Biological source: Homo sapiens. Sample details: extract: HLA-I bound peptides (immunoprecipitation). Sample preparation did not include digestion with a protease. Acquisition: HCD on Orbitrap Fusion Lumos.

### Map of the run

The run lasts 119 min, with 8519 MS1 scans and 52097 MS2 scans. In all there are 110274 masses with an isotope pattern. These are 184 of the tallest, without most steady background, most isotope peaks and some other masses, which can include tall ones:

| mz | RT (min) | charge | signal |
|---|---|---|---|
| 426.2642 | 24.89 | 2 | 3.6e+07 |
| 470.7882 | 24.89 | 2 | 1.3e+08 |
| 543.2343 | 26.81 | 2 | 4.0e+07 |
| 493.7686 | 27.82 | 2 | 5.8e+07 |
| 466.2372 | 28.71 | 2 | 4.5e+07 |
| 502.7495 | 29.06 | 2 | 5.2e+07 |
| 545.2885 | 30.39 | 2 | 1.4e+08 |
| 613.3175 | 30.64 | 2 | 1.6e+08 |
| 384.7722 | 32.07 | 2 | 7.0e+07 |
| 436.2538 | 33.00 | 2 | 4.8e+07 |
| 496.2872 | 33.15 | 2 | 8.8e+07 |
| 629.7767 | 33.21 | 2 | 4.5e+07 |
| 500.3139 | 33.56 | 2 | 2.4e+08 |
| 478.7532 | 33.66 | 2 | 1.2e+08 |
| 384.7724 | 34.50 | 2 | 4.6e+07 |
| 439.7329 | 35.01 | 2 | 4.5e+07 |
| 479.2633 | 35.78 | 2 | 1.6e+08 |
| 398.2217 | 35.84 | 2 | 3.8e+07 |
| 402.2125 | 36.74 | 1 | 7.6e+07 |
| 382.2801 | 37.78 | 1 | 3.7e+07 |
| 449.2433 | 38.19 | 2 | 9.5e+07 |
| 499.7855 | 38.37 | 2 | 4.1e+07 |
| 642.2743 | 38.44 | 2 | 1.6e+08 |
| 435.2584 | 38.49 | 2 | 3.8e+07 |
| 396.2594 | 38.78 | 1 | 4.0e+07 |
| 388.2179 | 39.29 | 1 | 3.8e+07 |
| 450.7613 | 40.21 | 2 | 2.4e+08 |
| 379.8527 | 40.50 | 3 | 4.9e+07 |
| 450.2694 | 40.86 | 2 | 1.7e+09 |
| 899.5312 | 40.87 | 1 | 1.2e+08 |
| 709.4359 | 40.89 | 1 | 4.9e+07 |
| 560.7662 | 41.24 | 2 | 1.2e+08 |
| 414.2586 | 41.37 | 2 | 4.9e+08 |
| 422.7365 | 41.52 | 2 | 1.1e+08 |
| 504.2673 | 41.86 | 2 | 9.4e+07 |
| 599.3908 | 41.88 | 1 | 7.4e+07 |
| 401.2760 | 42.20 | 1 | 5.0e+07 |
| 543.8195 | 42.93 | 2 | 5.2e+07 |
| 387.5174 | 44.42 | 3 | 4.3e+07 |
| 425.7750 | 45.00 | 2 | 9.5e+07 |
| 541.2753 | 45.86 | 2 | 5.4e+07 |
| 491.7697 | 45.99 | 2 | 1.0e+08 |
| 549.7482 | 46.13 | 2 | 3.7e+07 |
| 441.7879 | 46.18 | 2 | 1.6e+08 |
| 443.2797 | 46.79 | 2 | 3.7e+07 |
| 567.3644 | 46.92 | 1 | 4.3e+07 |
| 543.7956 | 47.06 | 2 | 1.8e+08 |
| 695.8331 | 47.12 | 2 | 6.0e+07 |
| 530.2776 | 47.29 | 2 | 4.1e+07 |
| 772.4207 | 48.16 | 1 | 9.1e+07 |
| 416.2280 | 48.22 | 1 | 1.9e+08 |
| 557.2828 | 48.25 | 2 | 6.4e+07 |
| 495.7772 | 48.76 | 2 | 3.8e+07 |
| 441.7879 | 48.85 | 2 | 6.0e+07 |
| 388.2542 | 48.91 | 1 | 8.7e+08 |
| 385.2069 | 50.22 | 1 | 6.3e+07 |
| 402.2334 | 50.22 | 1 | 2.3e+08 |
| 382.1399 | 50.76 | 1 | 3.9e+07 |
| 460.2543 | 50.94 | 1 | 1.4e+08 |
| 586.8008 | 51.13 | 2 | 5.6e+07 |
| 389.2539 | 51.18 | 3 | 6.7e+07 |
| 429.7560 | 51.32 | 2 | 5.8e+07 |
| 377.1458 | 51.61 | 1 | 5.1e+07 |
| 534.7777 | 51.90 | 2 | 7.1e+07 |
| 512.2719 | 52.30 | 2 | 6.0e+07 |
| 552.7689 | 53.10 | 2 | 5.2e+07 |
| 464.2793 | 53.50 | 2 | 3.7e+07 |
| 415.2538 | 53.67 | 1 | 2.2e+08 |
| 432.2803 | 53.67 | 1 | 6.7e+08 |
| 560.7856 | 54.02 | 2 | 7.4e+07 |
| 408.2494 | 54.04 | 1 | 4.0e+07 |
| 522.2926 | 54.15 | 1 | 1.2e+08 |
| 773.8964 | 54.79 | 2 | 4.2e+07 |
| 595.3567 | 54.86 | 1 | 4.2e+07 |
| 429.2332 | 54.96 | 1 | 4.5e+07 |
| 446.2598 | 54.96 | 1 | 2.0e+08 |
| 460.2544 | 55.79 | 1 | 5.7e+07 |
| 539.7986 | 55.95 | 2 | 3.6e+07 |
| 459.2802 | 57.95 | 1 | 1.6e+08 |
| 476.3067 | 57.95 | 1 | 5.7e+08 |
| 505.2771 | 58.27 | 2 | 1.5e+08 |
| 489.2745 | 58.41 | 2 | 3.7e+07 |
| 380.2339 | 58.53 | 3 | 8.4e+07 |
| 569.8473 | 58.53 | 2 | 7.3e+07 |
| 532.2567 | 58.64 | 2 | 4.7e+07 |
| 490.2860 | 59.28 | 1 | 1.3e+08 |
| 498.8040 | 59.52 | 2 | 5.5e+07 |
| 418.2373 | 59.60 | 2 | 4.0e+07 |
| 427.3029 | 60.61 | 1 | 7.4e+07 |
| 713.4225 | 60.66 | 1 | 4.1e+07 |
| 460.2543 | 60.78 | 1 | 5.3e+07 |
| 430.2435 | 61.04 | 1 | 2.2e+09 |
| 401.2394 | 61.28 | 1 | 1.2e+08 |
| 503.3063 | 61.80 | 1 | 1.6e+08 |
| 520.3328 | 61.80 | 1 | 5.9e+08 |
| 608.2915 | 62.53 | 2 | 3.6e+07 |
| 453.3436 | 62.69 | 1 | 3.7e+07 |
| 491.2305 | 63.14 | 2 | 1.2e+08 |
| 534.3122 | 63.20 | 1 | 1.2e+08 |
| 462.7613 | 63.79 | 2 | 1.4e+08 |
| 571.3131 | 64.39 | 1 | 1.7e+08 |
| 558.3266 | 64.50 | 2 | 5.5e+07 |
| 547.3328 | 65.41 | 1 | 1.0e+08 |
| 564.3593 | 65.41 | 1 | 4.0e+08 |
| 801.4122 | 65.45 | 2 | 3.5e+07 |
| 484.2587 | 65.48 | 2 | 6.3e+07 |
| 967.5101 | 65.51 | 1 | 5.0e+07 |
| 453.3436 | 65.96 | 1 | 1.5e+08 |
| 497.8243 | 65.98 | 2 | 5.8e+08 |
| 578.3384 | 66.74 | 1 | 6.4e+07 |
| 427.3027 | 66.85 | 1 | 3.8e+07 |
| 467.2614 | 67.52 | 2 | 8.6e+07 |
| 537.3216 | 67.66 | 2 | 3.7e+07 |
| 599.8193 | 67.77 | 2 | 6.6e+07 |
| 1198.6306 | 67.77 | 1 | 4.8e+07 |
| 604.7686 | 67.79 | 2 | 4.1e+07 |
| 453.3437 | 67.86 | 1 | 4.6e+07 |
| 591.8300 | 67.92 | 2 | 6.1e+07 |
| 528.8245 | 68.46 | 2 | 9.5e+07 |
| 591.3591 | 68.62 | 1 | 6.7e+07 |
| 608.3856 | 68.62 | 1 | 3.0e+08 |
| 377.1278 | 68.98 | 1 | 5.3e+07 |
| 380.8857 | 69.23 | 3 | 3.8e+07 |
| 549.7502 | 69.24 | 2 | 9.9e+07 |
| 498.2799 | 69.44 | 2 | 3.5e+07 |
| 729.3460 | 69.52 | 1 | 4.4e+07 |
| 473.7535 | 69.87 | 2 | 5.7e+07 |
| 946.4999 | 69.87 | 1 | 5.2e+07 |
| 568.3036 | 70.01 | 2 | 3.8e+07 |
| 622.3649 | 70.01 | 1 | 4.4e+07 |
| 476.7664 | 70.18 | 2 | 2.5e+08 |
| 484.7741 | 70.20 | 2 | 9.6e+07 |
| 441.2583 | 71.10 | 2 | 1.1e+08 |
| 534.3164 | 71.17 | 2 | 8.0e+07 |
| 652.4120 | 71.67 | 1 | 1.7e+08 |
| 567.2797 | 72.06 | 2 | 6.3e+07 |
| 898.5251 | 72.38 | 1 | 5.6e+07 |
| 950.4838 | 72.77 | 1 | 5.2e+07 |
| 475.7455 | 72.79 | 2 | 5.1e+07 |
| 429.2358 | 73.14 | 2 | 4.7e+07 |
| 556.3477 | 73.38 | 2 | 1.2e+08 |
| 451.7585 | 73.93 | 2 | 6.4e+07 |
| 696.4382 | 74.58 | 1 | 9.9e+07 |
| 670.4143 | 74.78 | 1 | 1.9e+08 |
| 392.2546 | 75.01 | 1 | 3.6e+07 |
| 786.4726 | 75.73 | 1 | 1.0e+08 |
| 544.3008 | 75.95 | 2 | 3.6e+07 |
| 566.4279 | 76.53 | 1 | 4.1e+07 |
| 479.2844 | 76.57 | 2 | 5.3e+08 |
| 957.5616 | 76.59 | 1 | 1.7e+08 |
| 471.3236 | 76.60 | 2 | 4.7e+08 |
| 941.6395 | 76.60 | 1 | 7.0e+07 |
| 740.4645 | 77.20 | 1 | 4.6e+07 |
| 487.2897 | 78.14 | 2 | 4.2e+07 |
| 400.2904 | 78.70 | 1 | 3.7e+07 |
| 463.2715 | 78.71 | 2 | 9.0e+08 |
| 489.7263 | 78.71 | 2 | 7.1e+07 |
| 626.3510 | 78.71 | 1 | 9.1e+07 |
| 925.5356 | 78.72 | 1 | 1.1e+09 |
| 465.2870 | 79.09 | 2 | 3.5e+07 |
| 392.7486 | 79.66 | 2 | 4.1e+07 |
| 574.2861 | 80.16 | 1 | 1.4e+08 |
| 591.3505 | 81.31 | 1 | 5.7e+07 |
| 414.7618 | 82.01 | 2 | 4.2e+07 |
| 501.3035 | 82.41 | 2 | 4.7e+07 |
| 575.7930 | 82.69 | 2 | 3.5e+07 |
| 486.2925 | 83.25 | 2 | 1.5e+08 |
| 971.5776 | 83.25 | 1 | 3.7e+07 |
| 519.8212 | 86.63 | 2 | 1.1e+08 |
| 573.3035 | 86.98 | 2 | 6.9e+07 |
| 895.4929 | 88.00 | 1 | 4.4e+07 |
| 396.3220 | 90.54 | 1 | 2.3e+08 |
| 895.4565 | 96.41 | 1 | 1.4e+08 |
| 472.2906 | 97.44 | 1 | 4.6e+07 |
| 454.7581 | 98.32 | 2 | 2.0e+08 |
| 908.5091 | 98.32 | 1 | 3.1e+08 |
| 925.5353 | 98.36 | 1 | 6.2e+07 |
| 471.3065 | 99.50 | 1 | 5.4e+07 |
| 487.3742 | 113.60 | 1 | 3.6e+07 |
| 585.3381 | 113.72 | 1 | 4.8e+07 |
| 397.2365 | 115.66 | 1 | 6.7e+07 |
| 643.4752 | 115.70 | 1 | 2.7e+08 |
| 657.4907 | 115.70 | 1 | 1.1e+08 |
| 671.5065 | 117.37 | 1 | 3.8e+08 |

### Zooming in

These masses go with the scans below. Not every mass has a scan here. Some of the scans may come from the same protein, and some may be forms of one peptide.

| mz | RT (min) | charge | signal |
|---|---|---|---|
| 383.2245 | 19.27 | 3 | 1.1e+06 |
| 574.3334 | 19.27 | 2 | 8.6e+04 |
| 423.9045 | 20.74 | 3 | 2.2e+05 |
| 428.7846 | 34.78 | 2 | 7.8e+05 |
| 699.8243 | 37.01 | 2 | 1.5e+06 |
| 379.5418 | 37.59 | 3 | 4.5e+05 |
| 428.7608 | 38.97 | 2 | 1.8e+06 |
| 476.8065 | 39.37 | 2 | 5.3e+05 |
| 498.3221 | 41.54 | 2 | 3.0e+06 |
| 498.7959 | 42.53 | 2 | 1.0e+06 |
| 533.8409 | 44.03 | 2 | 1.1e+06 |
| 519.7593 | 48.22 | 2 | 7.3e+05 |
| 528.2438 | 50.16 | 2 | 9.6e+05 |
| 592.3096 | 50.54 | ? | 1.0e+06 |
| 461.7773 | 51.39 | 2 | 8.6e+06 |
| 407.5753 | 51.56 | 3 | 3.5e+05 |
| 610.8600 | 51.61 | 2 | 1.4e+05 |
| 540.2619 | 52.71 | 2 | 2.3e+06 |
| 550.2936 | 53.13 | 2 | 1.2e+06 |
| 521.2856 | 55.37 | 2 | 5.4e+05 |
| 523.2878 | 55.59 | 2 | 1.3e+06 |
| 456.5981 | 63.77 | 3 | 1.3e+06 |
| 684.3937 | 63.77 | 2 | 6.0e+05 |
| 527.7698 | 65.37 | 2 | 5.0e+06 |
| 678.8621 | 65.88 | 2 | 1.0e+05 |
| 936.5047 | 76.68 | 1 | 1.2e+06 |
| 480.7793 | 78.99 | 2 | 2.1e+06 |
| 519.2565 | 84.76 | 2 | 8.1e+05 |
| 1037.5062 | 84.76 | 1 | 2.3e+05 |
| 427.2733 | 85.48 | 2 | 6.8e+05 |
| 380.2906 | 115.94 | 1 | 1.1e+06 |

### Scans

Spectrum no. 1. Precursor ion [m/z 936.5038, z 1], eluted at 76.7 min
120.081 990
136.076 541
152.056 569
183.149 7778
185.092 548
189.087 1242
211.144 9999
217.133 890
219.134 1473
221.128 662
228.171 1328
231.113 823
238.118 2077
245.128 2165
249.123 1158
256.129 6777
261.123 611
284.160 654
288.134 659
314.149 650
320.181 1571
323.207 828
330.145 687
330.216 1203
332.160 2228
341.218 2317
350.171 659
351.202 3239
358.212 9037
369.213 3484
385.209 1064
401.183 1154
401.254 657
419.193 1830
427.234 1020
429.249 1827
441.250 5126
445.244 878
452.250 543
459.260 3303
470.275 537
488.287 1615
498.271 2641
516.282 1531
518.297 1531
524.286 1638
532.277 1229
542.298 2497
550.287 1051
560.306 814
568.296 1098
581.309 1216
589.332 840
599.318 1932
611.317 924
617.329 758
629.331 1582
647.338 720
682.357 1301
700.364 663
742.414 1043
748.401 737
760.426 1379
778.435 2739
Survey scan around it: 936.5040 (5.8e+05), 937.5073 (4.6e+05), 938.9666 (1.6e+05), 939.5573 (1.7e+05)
Labelled peaks: 120.081 imm(F), 219.134 y2, 256.129 b3, 320.181 y3, 332.160 internal FTT-H2O, 341.218 a4, 350.171 internal FTT, 351.202 b4-H2O, 358.212 internal PIF, 369.213 b4, 429.249 internal APIF, 459.260 internal PIFT, 488.287 a5, 498.271 b5-H2O, 516.282 b5, 550.287 y5-H2O, 560.306 internal PIFTT, 568.296 y5, 589.332 a6, 599.318 b6-H2O, 617.329 b6, 647.338 internal PIFTTS, 700.364 b7-H2O, 760.426 y7-H2O, 778.435 y7
Putative IDs:
1. SAPIFTTSL (confident)
From: E3 ubiquitin-protein ligase TTC3 (TTC3, P53804)

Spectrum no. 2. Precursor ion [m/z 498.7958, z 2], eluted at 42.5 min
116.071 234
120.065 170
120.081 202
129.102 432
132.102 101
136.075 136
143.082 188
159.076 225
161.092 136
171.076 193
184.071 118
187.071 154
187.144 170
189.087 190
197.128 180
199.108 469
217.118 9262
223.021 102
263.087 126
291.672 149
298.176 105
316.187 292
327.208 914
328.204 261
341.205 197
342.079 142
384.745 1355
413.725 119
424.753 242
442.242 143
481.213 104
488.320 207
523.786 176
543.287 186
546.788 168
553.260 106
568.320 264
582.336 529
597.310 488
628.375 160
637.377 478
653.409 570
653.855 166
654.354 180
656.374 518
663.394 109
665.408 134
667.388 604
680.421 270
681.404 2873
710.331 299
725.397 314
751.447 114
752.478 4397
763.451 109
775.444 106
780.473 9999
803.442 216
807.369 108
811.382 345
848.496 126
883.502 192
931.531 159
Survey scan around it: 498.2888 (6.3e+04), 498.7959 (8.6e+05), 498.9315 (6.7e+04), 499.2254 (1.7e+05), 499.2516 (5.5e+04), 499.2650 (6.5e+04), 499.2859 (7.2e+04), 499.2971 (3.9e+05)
Labelled peaks: 120.065 y1, 197.128 internal VP, 199.108 y2-H2O, 217.118 y2, 291.672 b5 2+, 298.176 y3-H2O, 316.187 y3, 341.205 b6 2+, 568.320 internal PRNTV, 582.336 b5, 653.409 a6, 663.394 b6-H2O, 667.388 internal PRNTVV, 681.404 b6, 752.478 a7, 763.451 b7-NH3, 780.473 b7, 883.502 y8
Putative IDs:
1. IPRNTVVPT (confident)
From: Endoplasmic reticulum chaperone BiP (HSPA5, P11021)

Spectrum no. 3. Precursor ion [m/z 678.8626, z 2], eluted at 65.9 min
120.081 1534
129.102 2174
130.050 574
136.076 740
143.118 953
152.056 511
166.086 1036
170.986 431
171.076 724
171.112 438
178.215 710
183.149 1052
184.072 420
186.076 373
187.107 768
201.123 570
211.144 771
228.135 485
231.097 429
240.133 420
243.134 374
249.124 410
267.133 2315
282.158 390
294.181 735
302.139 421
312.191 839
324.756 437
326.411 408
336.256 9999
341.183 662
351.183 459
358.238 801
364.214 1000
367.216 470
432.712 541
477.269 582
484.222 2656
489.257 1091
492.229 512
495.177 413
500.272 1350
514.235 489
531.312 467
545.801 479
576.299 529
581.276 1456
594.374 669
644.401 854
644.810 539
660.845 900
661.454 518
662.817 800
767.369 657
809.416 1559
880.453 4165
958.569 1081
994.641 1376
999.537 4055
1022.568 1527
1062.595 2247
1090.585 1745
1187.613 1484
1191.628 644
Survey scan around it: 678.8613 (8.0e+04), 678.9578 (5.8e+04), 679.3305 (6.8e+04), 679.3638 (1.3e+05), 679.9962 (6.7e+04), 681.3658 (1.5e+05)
Labelled peaks: 120.081 imm(F), 166.086 y1, 183.149 a2, 211.144 b2, 249.124 y2-H2O, 267.133 y2, 294.181 internal PIT-H2O, 312.191 internal PIT, 477.269 y4, 489.257 b9 2+, 545.801 b10 2+, 809.416 b7, 880.453 b8, 1062.595 a10, 1090.585 b10, 1191.628 b11
Putative IDs:
1. LPREPSEAPITF (probable)
From: Protein ecdysoneless homolog (ECD, O95905)

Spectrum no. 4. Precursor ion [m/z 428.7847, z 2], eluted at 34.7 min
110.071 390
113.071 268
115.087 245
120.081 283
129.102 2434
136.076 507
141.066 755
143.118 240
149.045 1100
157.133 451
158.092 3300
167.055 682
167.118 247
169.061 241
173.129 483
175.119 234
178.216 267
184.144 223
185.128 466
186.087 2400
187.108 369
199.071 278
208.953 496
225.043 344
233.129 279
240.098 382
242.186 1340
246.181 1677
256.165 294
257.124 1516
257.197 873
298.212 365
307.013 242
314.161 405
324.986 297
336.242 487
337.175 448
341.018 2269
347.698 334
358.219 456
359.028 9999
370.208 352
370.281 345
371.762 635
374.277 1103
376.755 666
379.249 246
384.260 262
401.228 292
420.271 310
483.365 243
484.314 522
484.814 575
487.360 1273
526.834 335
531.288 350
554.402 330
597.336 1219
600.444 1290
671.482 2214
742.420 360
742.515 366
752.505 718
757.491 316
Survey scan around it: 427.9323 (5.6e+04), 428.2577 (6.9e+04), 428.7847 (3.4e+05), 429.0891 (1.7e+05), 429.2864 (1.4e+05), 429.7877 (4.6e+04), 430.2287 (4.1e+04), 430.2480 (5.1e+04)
Labelled peaks: 158.092 a2, 169.061 b2-NH3, 186.087 b2, 240.098 b3-NH3, 246.181 y2, 256.165 internal AAI, 257.124 b3, 298.212 internal AIL, 336.242 y6 2+, 370.208 b4, 370.281 internal LKK, 371.762 y7 2+, 374.277 y3, 420.271 precursor-NH3 2+, 483.365 internal ILKK, 487.360 y4, 600.444 y5, 671.482 y6, 742.515 y7
Putative IDs:
1. NAAILKKV (confident)
From: S-phase kinase-associated protein 1 (SKP1, P63208)

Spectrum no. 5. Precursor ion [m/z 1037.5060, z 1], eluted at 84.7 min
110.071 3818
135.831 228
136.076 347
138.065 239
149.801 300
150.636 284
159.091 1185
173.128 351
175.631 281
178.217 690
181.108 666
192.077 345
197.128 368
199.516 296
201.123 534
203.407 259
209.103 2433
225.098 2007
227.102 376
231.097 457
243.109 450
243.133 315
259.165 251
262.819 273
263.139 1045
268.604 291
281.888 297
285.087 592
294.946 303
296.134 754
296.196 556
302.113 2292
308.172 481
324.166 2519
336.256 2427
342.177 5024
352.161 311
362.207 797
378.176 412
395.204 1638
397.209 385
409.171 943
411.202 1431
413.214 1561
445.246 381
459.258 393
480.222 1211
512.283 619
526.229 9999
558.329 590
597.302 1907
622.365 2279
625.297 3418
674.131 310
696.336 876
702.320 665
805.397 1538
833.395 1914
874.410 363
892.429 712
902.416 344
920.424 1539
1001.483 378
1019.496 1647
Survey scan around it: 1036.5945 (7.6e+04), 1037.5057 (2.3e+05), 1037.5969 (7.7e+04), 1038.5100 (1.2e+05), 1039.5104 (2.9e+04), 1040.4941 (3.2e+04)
Labelled peaks: 110.071 imm(H), 159.091 imm(W), 181.108 internal AH-CO, 197.128 a2, 209.103 internal AH, 225.098 internal HS, 296.134 internal AHS, 302.113 internal WD, 308.172 internal VAH, 324.166 y3-H2O, 342.177 y3, 395.204 y4-H2O, 411.202 b3, 413.214 y4, 512.283 y5, 526.229 b4, 597.302 a5, 625.297 b5, 696.336 b6, 805.397 a7, 833.395 b7, 892.429 a8, 902.416 b8-H2O, 920.424 b8, 1019.496 precursor-H2O
Putative IDs:
1. (-17.03)-QLWDVAHSV (confident)
From: Glycogen [starch] synthase, liver (GYS2, P54840)

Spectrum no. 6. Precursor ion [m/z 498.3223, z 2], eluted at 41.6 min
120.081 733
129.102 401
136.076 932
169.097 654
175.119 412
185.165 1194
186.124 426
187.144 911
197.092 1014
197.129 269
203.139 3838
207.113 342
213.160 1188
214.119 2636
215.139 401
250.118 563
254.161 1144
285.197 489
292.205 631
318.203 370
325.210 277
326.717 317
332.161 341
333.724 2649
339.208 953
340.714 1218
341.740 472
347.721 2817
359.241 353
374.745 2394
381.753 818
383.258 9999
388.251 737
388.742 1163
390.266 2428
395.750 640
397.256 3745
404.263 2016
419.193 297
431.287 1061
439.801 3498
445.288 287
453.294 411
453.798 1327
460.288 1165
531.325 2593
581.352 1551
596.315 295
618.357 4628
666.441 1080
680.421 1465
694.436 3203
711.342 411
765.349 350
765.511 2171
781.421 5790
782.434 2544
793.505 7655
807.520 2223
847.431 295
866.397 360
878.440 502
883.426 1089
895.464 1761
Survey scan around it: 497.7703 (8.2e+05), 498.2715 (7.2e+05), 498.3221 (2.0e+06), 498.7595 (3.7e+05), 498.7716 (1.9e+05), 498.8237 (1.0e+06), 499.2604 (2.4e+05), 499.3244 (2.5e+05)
Labelled peaks: 203.139 y2, 254.161 b2, 339.208 b6-NH3 2+, 347.721 b6 2+, 388.251 b7-H2O 2+, 388.742 b7-NH3 2+, 397.256 b7 2+, 445.288 b8-NH3 2+, 453.294 b4, 453.798 b8 2+, 581.352 b5, 666.441 a6, 694.436 b6, 765.511 a7, 793.505 b7
Putative IDs:
1. RPKAQLVLA (confident)
From: Inverted formin-2 (INF2, Q27J81)

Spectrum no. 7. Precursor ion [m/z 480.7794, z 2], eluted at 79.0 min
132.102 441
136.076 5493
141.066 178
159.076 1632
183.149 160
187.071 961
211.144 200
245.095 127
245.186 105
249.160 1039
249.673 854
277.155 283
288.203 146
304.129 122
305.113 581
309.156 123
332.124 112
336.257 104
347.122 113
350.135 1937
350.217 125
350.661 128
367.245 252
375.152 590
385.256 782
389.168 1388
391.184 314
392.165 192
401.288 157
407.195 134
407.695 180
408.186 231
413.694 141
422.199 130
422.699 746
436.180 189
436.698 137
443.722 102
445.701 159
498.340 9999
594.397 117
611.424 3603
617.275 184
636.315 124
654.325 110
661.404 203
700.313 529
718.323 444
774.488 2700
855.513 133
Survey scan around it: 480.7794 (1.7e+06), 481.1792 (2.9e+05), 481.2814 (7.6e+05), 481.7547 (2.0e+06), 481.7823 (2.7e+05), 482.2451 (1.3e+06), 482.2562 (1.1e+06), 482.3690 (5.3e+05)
Labelled peaks: 132.102 y1, 136.076 imm(Y), 159.076 a2, 183.149 internal LP-CO, 187.071 b2, 211.144 internal LP, 249.160 internal YL-CO, 249.673 y4 2+, 277.155 internal YL, 288.203 y2, 332.124 b3-H2O, 350.135 b3, 367.245 internal PLR, 401.288 y3, 498.340 y4, 594.397 y5-NH3, 611.424 y5, 774.488 y6
Putative IDs:
1. DAYLPLRL (confident)
From: DNA polymerase delta catalytic subunit (POLD1, P28340)

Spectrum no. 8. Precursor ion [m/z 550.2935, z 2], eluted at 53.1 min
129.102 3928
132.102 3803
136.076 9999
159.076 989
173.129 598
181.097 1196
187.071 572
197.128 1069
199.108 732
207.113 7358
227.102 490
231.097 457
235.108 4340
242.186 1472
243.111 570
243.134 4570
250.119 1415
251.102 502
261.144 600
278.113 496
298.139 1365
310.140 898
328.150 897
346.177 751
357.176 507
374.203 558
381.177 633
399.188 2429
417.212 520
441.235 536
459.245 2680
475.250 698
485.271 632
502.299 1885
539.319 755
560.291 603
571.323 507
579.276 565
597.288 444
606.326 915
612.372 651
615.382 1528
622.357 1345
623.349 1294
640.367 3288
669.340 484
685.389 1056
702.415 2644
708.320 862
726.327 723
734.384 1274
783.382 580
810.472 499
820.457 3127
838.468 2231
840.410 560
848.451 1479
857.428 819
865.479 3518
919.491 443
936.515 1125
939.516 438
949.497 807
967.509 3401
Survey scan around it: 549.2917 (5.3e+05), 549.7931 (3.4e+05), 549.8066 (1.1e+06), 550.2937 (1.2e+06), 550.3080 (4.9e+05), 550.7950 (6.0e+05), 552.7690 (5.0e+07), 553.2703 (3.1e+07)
Labelled peaks: 132.102 y1, 136.076 imm(Y), 207.113 a2, 235.108 b2, 242.186 internal LK, 243.111 internal NQ, 243.134 y2-NH3, 251.102 internal YS, 357.176 y3-NH3, 374.203 y3, 485.271 y4-NH3, 502.299 y4, 615.382 y5, 685.389 y6-NH3, 702.415 y6, 848.451 y7-NH3, 865.479 y7, 919.491 y8-NH3, 936.515 y8
Putative IDs:
1. YAYSLKNQI (confident)
From: Endoplasmic reticulum chaperone BiP (HSPA5, P11021)

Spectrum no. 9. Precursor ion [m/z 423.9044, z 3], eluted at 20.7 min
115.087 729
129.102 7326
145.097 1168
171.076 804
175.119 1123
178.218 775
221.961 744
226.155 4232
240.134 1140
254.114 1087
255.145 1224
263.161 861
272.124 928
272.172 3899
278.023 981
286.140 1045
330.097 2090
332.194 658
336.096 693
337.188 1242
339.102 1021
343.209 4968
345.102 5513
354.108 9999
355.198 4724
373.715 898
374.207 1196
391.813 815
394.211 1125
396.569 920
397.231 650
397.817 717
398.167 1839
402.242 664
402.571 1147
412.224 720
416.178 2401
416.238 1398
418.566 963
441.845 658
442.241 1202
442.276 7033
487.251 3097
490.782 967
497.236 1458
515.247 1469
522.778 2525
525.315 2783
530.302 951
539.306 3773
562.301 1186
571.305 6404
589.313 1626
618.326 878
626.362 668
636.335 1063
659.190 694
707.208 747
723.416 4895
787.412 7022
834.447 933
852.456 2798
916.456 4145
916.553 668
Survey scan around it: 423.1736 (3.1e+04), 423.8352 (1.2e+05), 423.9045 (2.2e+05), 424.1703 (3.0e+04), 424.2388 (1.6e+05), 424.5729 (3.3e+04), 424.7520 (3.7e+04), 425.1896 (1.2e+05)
Labelled peaks: 175.119 y1, 226.155 b2, 255.145 y2-NH3, 272.172 y2, 332.194 b6-H2O 2+, 337.188 internal PKE-H2O, 343.209 y3, 355.198 internal PKE, 394.211 y7 2+, 402.571 precursor-CH4SO 3+, 442.276 y4, 490.782 y9-CH4SO 2+, 522.778 y9 2+, 525.315 y5-CH4SO, 539.306 y10-CH4SO 2+, 562.301 y10-H2O 2+, 571.305 y10 2+, 589.313 y5, 626.362 y6-CH4SO, 723.416 y7-CH4SO, 787.412 y7, 852.456 y8-CH4SO, 916.456 y8
Putative IDs:
1. KPKEPTM(+15.99)VAPR (confident)
From: Inverted formin-2 (INF2, Q27J81)

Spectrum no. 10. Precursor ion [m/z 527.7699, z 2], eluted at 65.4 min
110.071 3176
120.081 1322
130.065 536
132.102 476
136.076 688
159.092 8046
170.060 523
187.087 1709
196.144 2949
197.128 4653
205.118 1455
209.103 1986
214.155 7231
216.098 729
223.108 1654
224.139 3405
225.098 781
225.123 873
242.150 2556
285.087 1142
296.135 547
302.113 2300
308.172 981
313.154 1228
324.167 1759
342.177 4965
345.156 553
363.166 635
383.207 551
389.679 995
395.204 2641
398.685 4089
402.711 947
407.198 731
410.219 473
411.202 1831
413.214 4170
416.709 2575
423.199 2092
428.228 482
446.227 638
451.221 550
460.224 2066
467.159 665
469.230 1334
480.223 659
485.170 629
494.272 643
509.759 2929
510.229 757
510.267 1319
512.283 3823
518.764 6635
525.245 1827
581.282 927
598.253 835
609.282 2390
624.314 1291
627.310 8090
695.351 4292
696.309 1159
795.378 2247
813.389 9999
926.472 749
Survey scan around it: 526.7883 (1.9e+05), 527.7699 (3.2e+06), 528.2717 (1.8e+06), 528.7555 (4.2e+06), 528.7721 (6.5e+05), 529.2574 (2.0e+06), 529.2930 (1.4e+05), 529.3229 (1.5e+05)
Against scan 5, the neutral mass is about 17.03 Da heavier. The peaks in common include scan 5's y3, y4 and y5. Shifted by that mass: scan 5's b3 to 428.228.
Labelled peaks: 110.071 imm(H), 159.092 imm(W), 205.118 y2, 209.103 internal AH, 214.155 a2, 224.139 b2-H2O, 225.098 internal HS, 225.123 b2-NH3, 242.150 b2, 296.135 internal AHS, 302.113 internal WD, 308.172 internal VAH, 324.167 y3-H2O, 342.177 y3, 395.204 y4-H2O, 407.198 y7 2+, 410.219 b3-H2O, 411.202 b3-NH3, 413.214 y4, 416.709 b7-H2O 2+, 423.199 internal DVAH, 428.228 b3, 460.224 b8-H2O 2+, 469.230 b8 2+, 494.272 y5-H2O, 512.283 y5, 518.764 precursor-H2O 2+, 525.245 b4-H2O, 624.314 b5-H2O, 627.310 y6, 695.351 b6-H2O, 795.378 y7-H2O, 813.389 y7, 926.472 y8
Putative IDs:
1. QLWDVAHSV (confident)
From: Glycogen [starch] synthase, liver (GYS2, P54840)

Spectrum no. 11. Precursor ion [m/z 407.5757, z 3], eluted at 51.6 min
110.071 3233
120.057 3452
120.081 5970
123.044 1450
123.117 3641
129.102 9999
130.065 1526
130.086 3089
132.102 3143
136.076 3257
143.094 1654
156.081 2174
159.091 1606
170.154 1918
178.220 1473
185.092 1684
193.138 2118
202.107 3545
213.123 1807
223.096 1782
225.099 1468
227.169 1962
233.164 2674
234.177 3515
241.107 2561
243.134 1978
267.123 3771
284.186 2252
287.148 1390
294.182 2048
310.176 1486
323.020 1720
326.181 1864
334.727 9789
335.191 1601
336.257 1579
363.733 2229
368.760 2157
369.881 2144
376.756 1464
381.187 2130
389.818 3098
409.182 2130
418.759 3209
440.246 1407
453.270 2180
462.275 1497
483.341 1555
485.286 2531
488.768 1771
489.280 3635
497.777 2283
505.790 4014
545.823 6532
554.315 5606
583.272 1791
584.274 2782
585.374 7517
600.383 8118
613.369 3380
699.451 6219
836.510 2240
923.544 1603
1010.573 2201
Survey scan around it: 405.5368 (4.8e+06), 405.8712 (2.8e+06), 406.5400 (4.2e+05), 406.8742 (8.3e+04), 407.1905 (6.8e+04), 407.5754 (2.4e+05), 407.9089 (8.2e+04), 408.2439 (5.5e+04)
Labelled peaks: 110.071 imm(H), 132.102 y1, 243.134 y2-NH3, 369.881 y10 3+, 409.182 internal PSSH, 418.759 y7 2+, 453.270 y8-H2O 2+, 462.275 y8 2+, 505.790 y9 2+, 554.315 y10 2+, 600.383 y5, 699.451 y6, 836.510 y7, 923.544 y8, 1010.573 y9
Putative IDs:
1. LPSSHVARLQI (confident)
From: Structural maintenance of chromosomes flexible hinge domain-containing protein 1 (SMCHD1, A6NHR9)

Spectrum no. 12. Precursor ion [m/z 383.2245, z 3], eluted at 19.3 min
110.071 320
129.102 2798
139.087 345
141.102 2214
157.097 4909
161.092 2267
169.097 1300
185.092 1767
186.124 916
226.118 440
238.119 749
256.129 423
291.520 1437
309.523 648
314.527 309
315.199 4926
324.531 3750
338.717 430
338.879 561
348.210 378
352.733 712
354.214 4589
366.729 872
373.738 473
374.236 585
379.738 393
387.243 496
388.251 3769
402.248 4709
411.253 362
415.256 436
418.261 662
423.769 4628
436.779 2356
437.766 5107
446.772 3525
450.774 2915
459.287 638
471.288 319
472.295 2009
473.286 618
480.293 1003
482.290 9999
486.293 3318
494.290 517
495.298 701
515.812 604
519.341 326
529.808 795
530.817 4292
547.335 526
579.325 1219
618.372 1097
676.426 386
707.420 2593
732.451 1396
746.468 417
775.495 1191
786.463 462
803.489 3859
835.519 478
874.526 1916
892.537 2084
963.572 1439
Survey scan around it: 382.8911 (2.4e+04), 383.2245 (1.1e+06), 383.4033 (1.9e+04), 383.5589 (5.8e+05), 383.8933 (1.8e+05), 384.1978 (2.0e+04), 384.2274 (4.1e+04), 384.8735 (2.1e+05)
Labelled peaks: 157.097 a2, 161.092 y2, 185.092 b2, 226.118 internal PAG, 238.119 b3-H2O, 256.129 b3, 354.214 y6 2+, 418.261 y7 2+, 446.772 y8 2+, 482.290 y9 2+, 494.290 b9 2+, 529.808 b10 2+, 530.817 y10 2+, 547.335 internal KRYV, 579.325 y5, 707.420 y6, 835.519 y7, 892.537 y8, 963.572 y9
Putative IDs:
1. SPAGKKRYVAA (confident)
From: Phosphoenolpyruvate carboxykinase [GTP], mitochondrial (PCK2, Q16822)

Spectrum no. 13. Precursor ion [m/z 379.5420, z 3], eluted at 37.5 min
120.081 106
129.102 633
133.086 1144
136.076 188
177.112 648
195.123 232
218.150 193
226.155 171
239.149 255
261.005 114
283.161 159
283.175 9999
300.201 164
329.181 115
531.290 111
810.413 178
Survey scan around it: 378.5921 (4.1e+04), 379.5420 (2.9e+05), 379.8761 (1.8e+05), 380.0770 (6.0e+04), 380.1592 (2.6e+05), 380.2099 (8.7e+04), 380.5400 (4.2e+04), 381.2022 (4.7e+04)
Labelled peaks: 120.081 imm(F), 136.076 imm(Y), 218.150 y2, 329.181 y3-NH3, 531.290 b5, 810.413 y7
Putative IDs:
1. TPKFGPYQKA (probable)
From: Serine/threonine-protein kinase LATS2 (LATS2, Q9NRM7)

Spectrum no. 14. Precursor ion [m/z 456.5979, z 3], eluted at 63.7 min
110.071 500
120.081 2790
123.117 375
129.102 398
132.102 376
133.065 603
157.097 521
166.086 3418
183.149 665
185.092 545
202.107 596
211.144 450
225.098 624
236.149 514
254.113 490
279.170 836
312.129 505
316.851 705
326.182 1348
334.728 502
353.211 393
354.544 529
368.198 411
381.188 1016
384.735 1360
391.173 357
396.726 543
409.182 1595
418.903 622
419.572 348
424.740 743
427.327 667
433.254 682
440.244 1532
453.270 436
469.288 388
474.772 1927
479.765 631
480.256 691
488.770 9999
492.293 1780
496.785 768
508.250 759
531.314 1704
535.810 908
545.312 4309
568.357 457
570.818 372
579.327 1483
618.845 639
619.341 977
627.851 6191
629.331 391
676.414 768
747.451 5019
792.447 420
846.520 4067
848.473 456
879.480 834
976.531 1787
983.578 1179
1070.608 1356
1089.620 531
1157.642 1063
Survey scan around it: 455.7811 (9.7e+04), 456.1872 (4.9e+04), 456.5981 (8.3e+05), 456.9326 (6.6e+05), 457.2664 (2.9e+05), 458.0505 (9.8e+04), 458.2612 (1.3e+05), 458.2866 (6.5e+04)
Against scan 11, the neutral mass is about 147.07 Da heavier. Moved by the same mass, divided by the ion's charge: scan 11's y1 to 279.170 (y2 here), y5 to 747.451 (y6 here), y6 to 846.520 (y7 here), y7 to 983.578 (y8 here), y7 2+ to 492.293 (y8 2+ here).
Labelled peaks: 110.071 imm(H), 120.081 imm(F), 157.097 internal PS-CO, 166.086 y1, 183.149 a2, 185.092 internal PS, 211.144 b2, 225.098 internal SH, 279.170 y2, 312.129 internal SSH, 409.182 internal PSSH, 418.903 y11 3+, 424.740 b8 2+, 469.288 internal ARLQ, 492.293 y8 2+, 508.250 internal PSSHV, 535.810 y9 2+, 545.312 b10 2+, 579.327 y10 2+, 618.845 y11-H2O 2+, 619.341 y11-NH3 2+, 627.851 y11 2+, 676.414 y5, 747.451 y6, 846.520 y7, 848.473 b8, 983.578 y8, 1070.608 y9, 1089.620 b10, 1157.642 y10
Putative IDs:
1. LPSSHVARLQIF (confident)
From: Structural maintenance of chromosomes flexible hinge domain-containing protein 1 (SMCHD1, A6NHR9)

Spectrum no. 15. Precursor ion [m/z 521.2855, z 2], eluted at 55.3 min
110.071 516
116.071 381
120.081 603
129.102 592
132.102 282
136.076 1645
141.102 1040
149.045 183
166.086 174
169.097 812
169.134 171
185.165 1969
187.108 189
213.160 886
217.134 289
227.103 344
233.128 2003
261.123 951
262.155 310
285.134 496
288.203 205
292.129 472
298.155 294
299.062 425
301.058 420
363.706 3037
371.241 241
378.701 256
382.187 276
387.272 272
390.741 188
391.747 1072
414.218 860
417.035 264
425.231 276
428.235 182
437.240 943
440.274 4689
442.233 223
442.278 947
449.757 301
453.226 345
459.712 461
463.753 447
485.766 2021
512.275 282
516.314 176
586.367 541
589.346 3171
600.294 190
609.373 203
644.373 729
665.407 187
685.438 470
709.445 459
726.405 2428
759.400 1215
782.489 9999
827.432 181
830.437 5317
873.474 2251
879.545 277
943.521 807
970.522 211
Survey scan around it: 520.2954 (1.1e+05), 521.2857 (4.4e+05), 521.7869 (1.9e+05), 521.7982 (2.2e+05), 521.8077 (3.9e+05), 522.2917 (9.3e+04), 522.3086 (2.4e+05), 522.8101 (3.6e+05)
Labelled peaks: 110.071 imm(H), 116.071 y1, 120.081 imm(F), 141.102 a2, 169.097 b2, 298.155 b3-H2O, 363.706 y6 2+, 371.241 y3, 382.187 internal PFH, 414.218 b7 2+, 425.231 a4, 437.240 y7 2+, 442.278 y4, 453.226 b4, 463.753 b8 2+, 485.766 y8 2+, 512.275 precursor-H2O 2+, 589.346 y5, 600.294 b5, 726.405 y6, 827.432 b7, 873.474 y7, 970.522 y8
Putative IDs:
1. APFHFARVP (confident)
From: P2Y purinoceptor 13 (P2RY13, Q9BPV8)

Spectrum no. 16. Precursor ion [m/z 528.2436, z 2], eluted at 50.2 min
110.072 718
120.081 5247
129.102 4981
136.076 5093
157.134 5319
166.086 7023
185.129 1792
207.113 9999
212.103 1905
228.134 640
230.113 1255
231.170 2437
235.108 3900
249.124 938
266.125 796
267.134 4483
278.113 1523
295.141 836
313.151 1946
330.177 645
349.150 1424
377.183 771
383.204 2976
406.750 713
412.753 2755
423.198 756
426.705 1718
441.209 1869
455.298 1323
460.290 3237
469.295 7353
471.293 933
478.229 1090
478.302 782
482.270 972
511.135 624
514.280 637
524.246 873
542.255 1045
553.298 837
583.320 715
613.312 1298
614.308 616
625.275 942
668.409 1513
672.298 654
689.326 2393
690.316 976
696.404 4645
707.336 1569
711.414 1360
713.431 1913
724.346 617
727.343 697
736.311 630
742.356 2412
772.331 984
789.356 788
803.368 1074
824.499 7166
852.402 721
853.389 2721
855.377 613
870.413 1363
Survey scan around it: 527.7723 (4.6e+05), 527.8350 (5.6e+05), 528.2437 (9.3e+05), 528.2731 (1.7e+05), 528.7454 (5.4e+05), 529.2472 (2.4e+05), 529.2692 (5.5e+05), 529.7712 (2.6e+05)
Labelled peaks: 120.081 imm(F), 136.076 imm(Y), 166.086 y1, 207.113 a2, 235.108 b2, 249.124 y2-H2O, 267.134 y2, 295.141 internal PNT-H2O, 313.151 internal PNT, 349.150 b3, 377.183 y3-H2O, 441.209 internal PNTQ, 478.229 y4-H2O, 542.255 internal PNTQT, 689.326 y6-H2O, 690.316 y6-NH3, 707.336 y6, 772.331 b7-NH3, 789.356 b7, 803.368 y7-H2O
Putative IDs:
1. AYNPNTQTF (confident)
From: DNA ligase 4 (LIG4, P49917)
Likely co-fragmented peptide: ALQEMVHQV (2+), giving 185.129 b2, 383.204 y3, 482.270 y4, 613.312 y5, 742.356 y6, 870.413 y7

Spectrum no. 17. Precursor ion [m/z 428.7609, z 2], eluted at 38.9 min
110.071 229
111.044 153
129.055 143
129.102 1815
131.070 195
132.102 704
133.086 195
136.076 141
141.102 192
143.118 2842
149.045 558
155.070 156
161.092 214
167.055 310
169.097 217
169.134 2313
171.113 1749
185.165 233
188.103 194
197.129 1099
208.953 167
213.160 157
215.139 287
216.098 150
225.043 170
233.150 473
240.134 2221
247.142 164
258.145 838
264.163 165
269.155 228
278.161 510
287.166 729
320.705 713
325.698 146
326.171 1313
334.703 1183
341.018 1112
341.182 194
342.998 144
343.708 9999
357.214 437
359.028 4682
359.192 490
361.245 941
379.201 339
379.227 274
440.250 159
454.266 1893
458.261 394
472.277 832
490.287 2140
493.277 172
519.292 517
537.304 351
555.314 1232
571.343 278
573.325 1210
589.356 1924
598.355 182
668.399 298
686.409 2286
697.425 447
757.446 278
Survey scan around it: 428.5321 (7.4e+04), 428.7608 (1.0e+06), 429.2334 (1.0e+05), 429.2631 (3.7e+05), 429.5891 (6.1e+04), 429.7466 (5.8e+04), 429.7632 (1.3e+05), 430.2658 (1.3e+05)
Labelled peaks: 132.102 y1, 141.102 internal AP-CO, 143.118 a2, 169.097 internal AP, 169.134 internal PV-CO, 171.113 b2, 197.129 internal PV, 215.139 y2-H2O, 233.150 y2, 240.134 internal EK-H2O, 258.145 internal EK, 326.171 internal PVE, 334.703 y6-H2O 2+, 341.182 internal EKT-H2O, 343.708 y6 2+, 357.214 internal VEK, 359.192 internal EKT, 361.245 y3, 379.227 y7 2+, 454.266 internal PVEK, 458.261 internal VEKT, 472.277 y4-H2O, 490.287 y4, 555.314 internal PVEKT, 571.343 y5-H2O, 589.356 y5, 668.399 y6-H2O, 686.409 y6, 757.446 y7
Putative IDs:
1. VAPVEKTI (confident)
From: Structural maintenance of chromosomes flexible hinge domain-containing protein 1 (SMCHD1, A6NHR9) (or a close relative)

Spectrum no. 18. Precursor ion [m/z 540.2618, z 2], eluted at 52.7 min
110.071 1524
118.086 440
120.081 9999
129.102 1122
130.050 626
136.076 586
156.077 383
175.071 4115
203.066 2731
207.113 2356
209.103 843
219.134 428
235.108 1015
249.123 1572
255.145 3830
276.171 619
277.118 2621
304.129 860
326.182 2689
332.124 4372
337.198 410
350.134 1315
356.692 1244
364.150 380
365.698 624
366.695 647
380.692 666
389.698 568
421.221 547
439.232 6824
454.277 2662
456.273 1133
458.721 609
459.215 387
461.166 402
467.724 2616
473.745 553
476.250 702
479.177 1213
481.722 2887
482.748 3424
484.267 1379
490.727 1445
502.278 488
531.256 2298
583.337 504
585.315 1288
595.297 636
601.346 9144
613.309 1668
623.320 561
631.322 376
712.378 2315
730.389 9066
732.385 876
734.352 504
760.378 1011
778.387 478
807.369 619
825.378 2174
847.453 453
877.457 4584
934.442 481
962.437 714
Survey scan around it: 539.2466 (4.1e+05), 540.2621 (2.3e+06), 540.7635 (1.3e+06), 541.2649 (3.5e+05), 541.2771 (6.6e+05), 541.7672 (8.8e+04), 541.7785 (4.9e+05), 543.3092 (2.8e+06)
Labelled peaks: 110.071 imm(H), 118.086 y1, 120.081 imm(F), 175.071 a2, 203.066 b2, 207.113 internal SF-CO, 209.103 internal AH, 235.108 internal SF, 249.123 internal FE-CO, 255.145 y2, 276.171 internal FK, 277.118 internal FE, 326.182 y3, 332.124 b3-H2O, 337.198 internal KAH, 350.134 b3, 356.692 y6-H2O 2+, 364.150 internal SFE, 365.698 y6 2+, 439.232 y7 2+, 454.277 y4, 461.166 b4-H2O, 473.745 y8-H2O 2+, 476.250 internal EFKA, 479.177 b4, 481.722 b8 2+, 482.748 y8 2+, 484.267 internal FKAH, 531.256 precursor-H2O 2+, 601.346 y5, 712.378 y6-H2O, 730.389 y6, 807.369 b7-H2O, 825.378 b7, 877.457 y7, 934.442 a8, 962.437 b8
Putative IDs:
1. DSFEFKAHV (confident)
From: Structural maintenance of chromosomes flexible hinge domain-containing protein 1 (SMCHD1, A6NHR9)

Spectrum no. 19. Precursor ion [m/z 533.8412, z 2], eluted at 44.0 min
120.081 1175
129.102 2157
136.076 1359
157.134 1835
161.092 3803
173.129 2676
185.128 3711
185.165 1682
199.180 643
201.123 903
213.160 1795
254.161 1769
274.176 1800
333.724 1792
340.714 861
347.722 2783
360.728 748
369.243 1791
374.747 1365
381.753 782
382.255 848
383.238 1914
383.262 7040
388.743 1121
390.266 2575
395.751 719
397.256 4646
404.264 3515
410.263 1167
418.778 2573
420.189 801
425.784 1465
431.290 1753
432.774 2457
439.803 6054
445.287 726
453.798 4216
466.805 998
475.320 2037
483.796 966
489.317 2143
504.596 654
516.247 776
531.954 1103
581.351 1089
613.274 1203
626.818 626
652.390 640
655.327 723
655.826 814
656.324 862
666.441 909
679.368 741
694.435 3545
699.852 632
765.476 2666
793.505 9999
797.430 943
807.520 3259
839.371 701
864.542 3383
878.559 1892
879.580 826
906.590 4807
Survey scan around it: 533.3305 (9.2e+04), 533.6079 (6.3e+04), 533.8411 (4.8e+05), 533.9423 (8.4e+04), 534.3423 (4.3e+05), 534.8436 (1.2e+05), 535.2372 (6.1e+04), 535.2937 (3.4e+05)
Compared with scan 6, this peptide measures about 71.04 Da heavier. The peaks in common include scan 6's b2, b5, b6, b6 2+, b7, b7 2+ and b8 2+. Moved by the same mass: that scan's y2 to 274.176 (y3 here).
Labelled peaks: 161.092 y2, 254.161 b2, 274.176 y3, 347.722 b6 2+, 382.255 b3, 388.743 b7-NH3 2+, 397.256 b7 2+, 445.287 b8-NH3 2+, 453.798 b8 2+, 489.317 b9 2+, 581.351 b5, 666.441 a6, 694.435 b6, 793.505 b7, 906.590 b8
Putative IDs:
1. RPKAQLVLAA (confident)
From: Inverted formin-2 (INF2, Q27J81)

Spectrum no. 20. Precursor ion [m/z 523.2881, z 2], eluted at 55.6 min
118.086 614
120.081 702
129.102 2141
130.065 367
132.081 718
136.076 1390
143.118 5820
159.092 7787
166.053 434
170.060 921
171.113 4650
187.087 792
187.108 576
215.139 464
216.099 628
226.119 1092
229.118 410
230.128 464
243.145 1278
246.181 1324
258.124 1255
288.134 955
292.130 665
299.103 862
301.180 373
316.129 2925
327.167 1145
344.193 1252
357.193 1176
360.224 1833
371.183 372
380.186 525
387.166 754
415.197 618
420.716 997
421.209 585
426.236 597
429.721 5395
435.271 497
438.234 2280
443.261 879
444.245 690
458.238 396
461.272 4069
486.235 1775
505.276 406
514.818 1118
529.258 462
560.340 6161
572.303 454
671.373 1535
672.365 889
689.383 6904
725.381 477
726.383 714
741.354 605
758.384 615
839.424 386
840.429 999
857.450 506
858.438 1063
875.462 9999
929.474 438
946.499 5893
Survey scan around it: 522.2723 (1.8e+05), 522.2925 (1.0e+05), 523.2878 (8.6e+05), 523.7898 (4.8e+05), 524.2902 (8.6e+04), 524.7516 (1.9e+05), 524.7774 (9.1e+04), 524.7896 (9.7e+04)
Labelled peaks: 118.086 y1, 143.118 a2, 159.092 imm(W), 171.113 b2, 216.099 internal TN, 229.118 internal EV, 230.128 internal AW-CO, 243.145 internal NK, 246.181 y2, 258.124 internal AW, 288.134 internal WE-CO, 316.129 internal WE, 344.193 internal TNK, 357.193 b3, 360.224 y3, 387.166 internal AWE, 415.197 internal WEV, 429.721 y7-NH3 2+, 438.234 y7 2+, 443.261 y4-H2O, 444.245 y4-NH3, 458.238 a4, 461.272 y4, 486.235 b4, 560.340 y5, 671.373 y6-H2O, 689.383 y6, 857.450 y7-H2O, 858.438 y7-NH3, 875.462 y7, 929.474 y8-NH3, 946.499 y8
Putative IDs:
1. VAWEVTNKV (confident)
From: Glycogen [starch] synthase, liver (GYS2, P54840)

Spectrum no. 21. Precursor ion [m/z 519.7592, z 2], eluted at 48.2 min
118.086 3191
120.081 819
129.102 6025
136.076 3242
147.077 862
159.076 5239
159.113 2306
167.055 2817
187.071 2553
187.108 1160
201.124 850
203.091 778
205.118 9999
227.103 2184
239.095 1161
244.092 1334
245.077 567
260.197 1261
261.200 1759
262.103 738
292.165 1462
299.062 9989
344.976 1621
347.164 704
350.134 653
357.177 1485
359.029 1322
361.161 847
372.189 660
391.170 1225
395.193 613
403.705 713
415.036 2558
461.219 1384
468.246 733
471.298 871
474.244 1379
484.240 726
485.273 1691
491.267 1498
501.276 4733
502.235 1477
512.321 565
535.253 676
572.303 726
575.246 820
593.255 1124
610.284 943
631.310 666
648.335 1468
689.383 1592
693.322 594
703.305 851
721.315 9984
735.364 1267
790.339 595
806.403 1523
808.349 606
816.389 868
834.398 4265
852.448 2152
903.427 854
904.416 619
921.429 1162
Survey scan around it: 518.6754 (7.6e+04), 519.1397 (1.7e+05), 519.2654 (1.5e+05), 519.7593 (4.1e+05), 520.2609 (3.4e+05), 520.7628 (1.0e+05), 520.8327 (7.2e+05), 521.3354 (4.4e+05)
Labelled peaks: 118.086 y1, 136.076 imm(Y), 159.076 a2, 187.071 b2, 187.108 y2-H2O, 201.124 internal IS, 205.118 y2, 244.092 internal DQ, 292.165 internal YK, 350.134 b3, 357.177 internal DQI, 361.161 b6 2+, 372.189 internal KDQ, 461.219 b8 2+, 485.273 internal KDQI, 535.253 internal YKDQ, 575.246 b5-H2O, 593.255 b5, 689.383 y6, 693.322 a6, 703.305 b6-H2O, 721.315 b6, 806.403 a7, 816.389 b7-H2O, 834.398 b7, 852.448 y7, 903.427 b8-H2O, 921.429 b8
Putative IDs:
1. DAYKDQISV (confident)
From: C-Jun-amino-terminal kinase-interacting protein 4 (SPAG9, O60271)

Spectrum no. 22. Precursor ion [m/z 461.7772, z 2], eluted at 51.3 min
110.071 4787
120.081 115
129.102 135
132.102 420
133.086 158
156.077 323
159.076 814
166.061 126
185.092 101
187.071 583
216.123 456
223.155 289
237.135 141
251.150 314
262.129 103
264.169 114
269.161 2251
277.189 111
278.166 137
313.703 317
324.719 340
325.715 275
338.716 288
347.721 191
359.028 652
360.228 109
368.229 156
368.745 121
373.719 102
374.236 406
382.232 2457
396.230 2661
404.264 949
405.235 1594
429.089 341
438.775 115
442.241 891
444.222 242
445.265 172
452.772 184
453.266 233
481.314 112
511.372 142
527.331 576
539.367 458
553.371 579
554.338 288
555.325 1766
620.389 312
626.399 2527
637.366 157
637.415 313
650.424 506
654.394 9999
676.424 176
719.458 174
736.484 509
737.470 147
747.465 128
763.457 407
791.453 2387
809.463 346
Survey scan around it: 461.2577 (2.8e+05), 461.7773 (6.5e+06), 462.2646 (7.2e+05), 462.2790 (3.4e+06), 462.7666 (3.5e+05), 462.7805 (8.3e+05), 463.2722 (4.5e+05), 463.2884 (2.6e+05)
Labelled peaks: 110.071 imm(H), 132.102 y1, 159.076 a2, 187.071 b2, 237.135 internal VH, 251.150 y2-H2O, 269.161 y2, 278.166 b5 2+, 360.228 y6-NH3 2+, 368.229 y3, 368.745 y6 2+, 396.230 b7 2+, 404.264 y7 2+, 442.241 b4, 452.772 precursor-H2O 2+, 453.266 precursor-NH3 2+, 481.314 y4, 527.331 a5, 555.325 b5, 620.389 y5-NH3, 626.399 a6, 637.366 b6-NH3, 637.415 y5, 654.394 b6, 719.458 y6-NH3, 736.484 y6, 763.457 a7, 791.453 b7
Putative IDs:
1. DAVRIVHI (confident)
From: Lys-63-specific deubiquitinase BRCC36 (BRCC3, P46736)

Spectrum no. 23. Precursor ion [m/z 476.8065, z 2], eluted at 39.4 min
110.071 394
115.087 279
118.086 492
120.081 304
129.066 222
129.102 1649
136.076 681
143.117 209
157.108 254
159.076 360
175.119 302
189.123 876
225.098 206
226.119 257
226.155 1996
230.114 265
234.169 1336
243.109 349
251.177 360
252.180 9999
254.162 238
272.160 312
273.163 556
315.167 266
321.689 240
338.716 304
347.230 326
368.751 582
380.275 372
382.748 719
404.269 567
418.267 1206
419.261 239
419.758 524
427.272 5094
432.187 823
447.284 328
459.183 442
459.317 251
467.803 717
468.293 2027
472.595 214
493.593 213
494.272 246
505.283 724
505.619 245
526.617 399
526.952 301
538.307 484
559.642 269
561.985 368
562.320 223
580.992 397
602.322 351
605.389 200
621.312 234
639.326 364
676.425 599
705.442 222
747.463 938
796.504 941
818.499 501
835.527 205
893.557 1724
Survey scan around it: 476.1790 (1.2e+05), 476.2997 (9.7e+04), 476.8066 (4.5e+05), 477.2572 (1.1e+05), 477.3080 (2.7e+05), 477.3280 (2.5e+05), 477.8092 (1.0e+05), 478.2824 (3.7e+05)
Labelled peaks: 118.086 y1, 189.123 y2, 254.162 b2, 338.716 b6-NH3 2+, 347.230 b6 2+, 382.748 b7 2+, 418.267 b8 2+, 467.803 precursor-H2O 2+, 468.293 precursor-NH3 2+, 605.389 b5-NH3, 676.425 b6-NH3, 747.463 b7-NH3, 796.504 y8, 818.499 b8-NH3, 835.527 b8
Putative IDs:
1. RPRLVAAAV (confident)
From: Protein ecdysoneless homolog (ECD, O95905)

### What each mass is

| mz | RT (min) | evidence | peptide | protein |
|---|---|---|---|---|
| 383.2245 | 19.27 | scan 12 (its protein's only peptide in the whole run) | SPAGKKRYVAA | PCK2 (rests on one peptide) |
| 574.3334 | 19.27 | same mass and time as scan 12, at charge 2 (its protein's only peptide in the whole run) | SPAGKKRYVAA | PCK2 (rests on one peptide) |
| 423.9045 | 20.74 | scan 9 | KPKEPTM(+15.99)VAPR | INF2 |
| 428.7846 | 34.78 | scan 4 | NAAILKKV | SKP1 |
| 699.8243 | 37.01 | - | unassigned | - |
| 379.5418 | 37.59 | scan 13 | TPKFGPYQKA | LATS2 |
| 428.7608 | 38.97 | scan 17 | VAPVEKTI | SMCHD1 (or a close relative) |
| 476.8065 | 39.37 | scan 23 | RPRLVAAAV | ECD |
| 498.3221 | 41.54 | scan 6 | RPKAQLVLA | INF2 |
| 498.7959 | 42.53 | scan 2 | IPRNTVVPT | HSPA5 |
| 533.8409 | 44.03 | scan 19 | RPKAQLVLAA | INF2 |
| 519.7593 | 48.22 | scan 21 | DAYKDQISV | SPAG9 |
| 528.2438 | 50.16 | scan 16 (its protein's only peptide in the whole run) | AYNPNTQTF | LIG4 (rests on one peptide) |
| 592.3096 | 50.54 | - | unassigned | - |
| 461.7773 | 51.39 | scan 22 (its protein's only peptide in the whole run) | DAVRIVHI | BRCC3 (rests on one peptide) |
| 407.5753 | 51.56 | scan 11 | LPSSHVARLQI | SMCHD1 |
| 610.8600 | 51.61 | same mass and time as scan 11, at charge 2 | LPSSHVARLQI | SMCHD1 |
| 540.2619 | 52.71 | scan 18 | DSFEFKAHV | SMCHD1 |
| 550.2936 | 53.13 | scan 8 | YAYSLKNQI | HSPA5 |
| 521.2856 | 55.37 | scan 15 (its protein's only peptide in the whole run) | APFHFARVP | P2RY13 (rests on one peptide) |
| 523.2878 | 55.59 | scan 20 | VAWEVTNKV | GYS2 |
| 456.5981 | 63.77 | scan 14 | LPSSHVARLQIF | SMCHD1 |
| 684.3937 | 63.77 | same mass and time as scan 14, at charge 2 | LPSSHVARLQIF | SMCHD1 |
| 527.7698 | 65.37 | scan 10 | QLWDVAHSV | GYS2 |
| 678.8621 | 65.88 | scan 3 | LPREPSEAPITF | ECD |
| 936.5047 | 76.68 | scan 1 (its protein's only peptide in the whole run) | SAPIFTTSL | TTC3 (rests on one peptide) |
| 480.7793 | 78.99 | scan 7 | DAYLPLRL | POLD1 |
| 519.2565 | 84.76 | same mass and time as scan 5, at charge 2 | (-17.03)-QLWDVAHSV | GYS2 |
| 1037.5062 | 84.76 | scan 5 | (-17.03)-QLWDVAHSV | GYS2 |
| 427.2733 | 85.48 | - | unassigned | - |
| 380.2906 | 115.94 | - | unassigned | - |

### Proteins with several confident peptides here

- Scans 2 and 8: 2 peptides of Endoplasmic reticulum chaperone BiP (HSPA5, P11021). These scans cover residues 437-445 and 568-576 of its 654 residues.
- Scans 3 and 23: 2 peptides of Protein ecdysoneless homolog (ECD, O95905). These scans cover residues 224-232 and 472-483 of its 644 residues.
- Scans 5, 10 and 20: 2 peptides of Glycogen [starch] synthase, liver (GYS2, P54840). These scans cover residues 33-41 and 388-396 of its 703 residues.
- Scans 6, 9 and 19: 3 peptides of Inverted formin-2 (INF2, Q27J81). These scans cover residues 612-622 and 735-744 of its 1249 residues.
- Scans 11, 14, 17 and 18: 4 peptides of Structural maintenance of chromosomes flexible hinge domain-containing protein 1 (SMCHD1, A6NHR9). These scans cover residues 409-417, 1021-1028 and 1031-1042 of its 2005 residues. 1 of the peptides could also come from a close relative.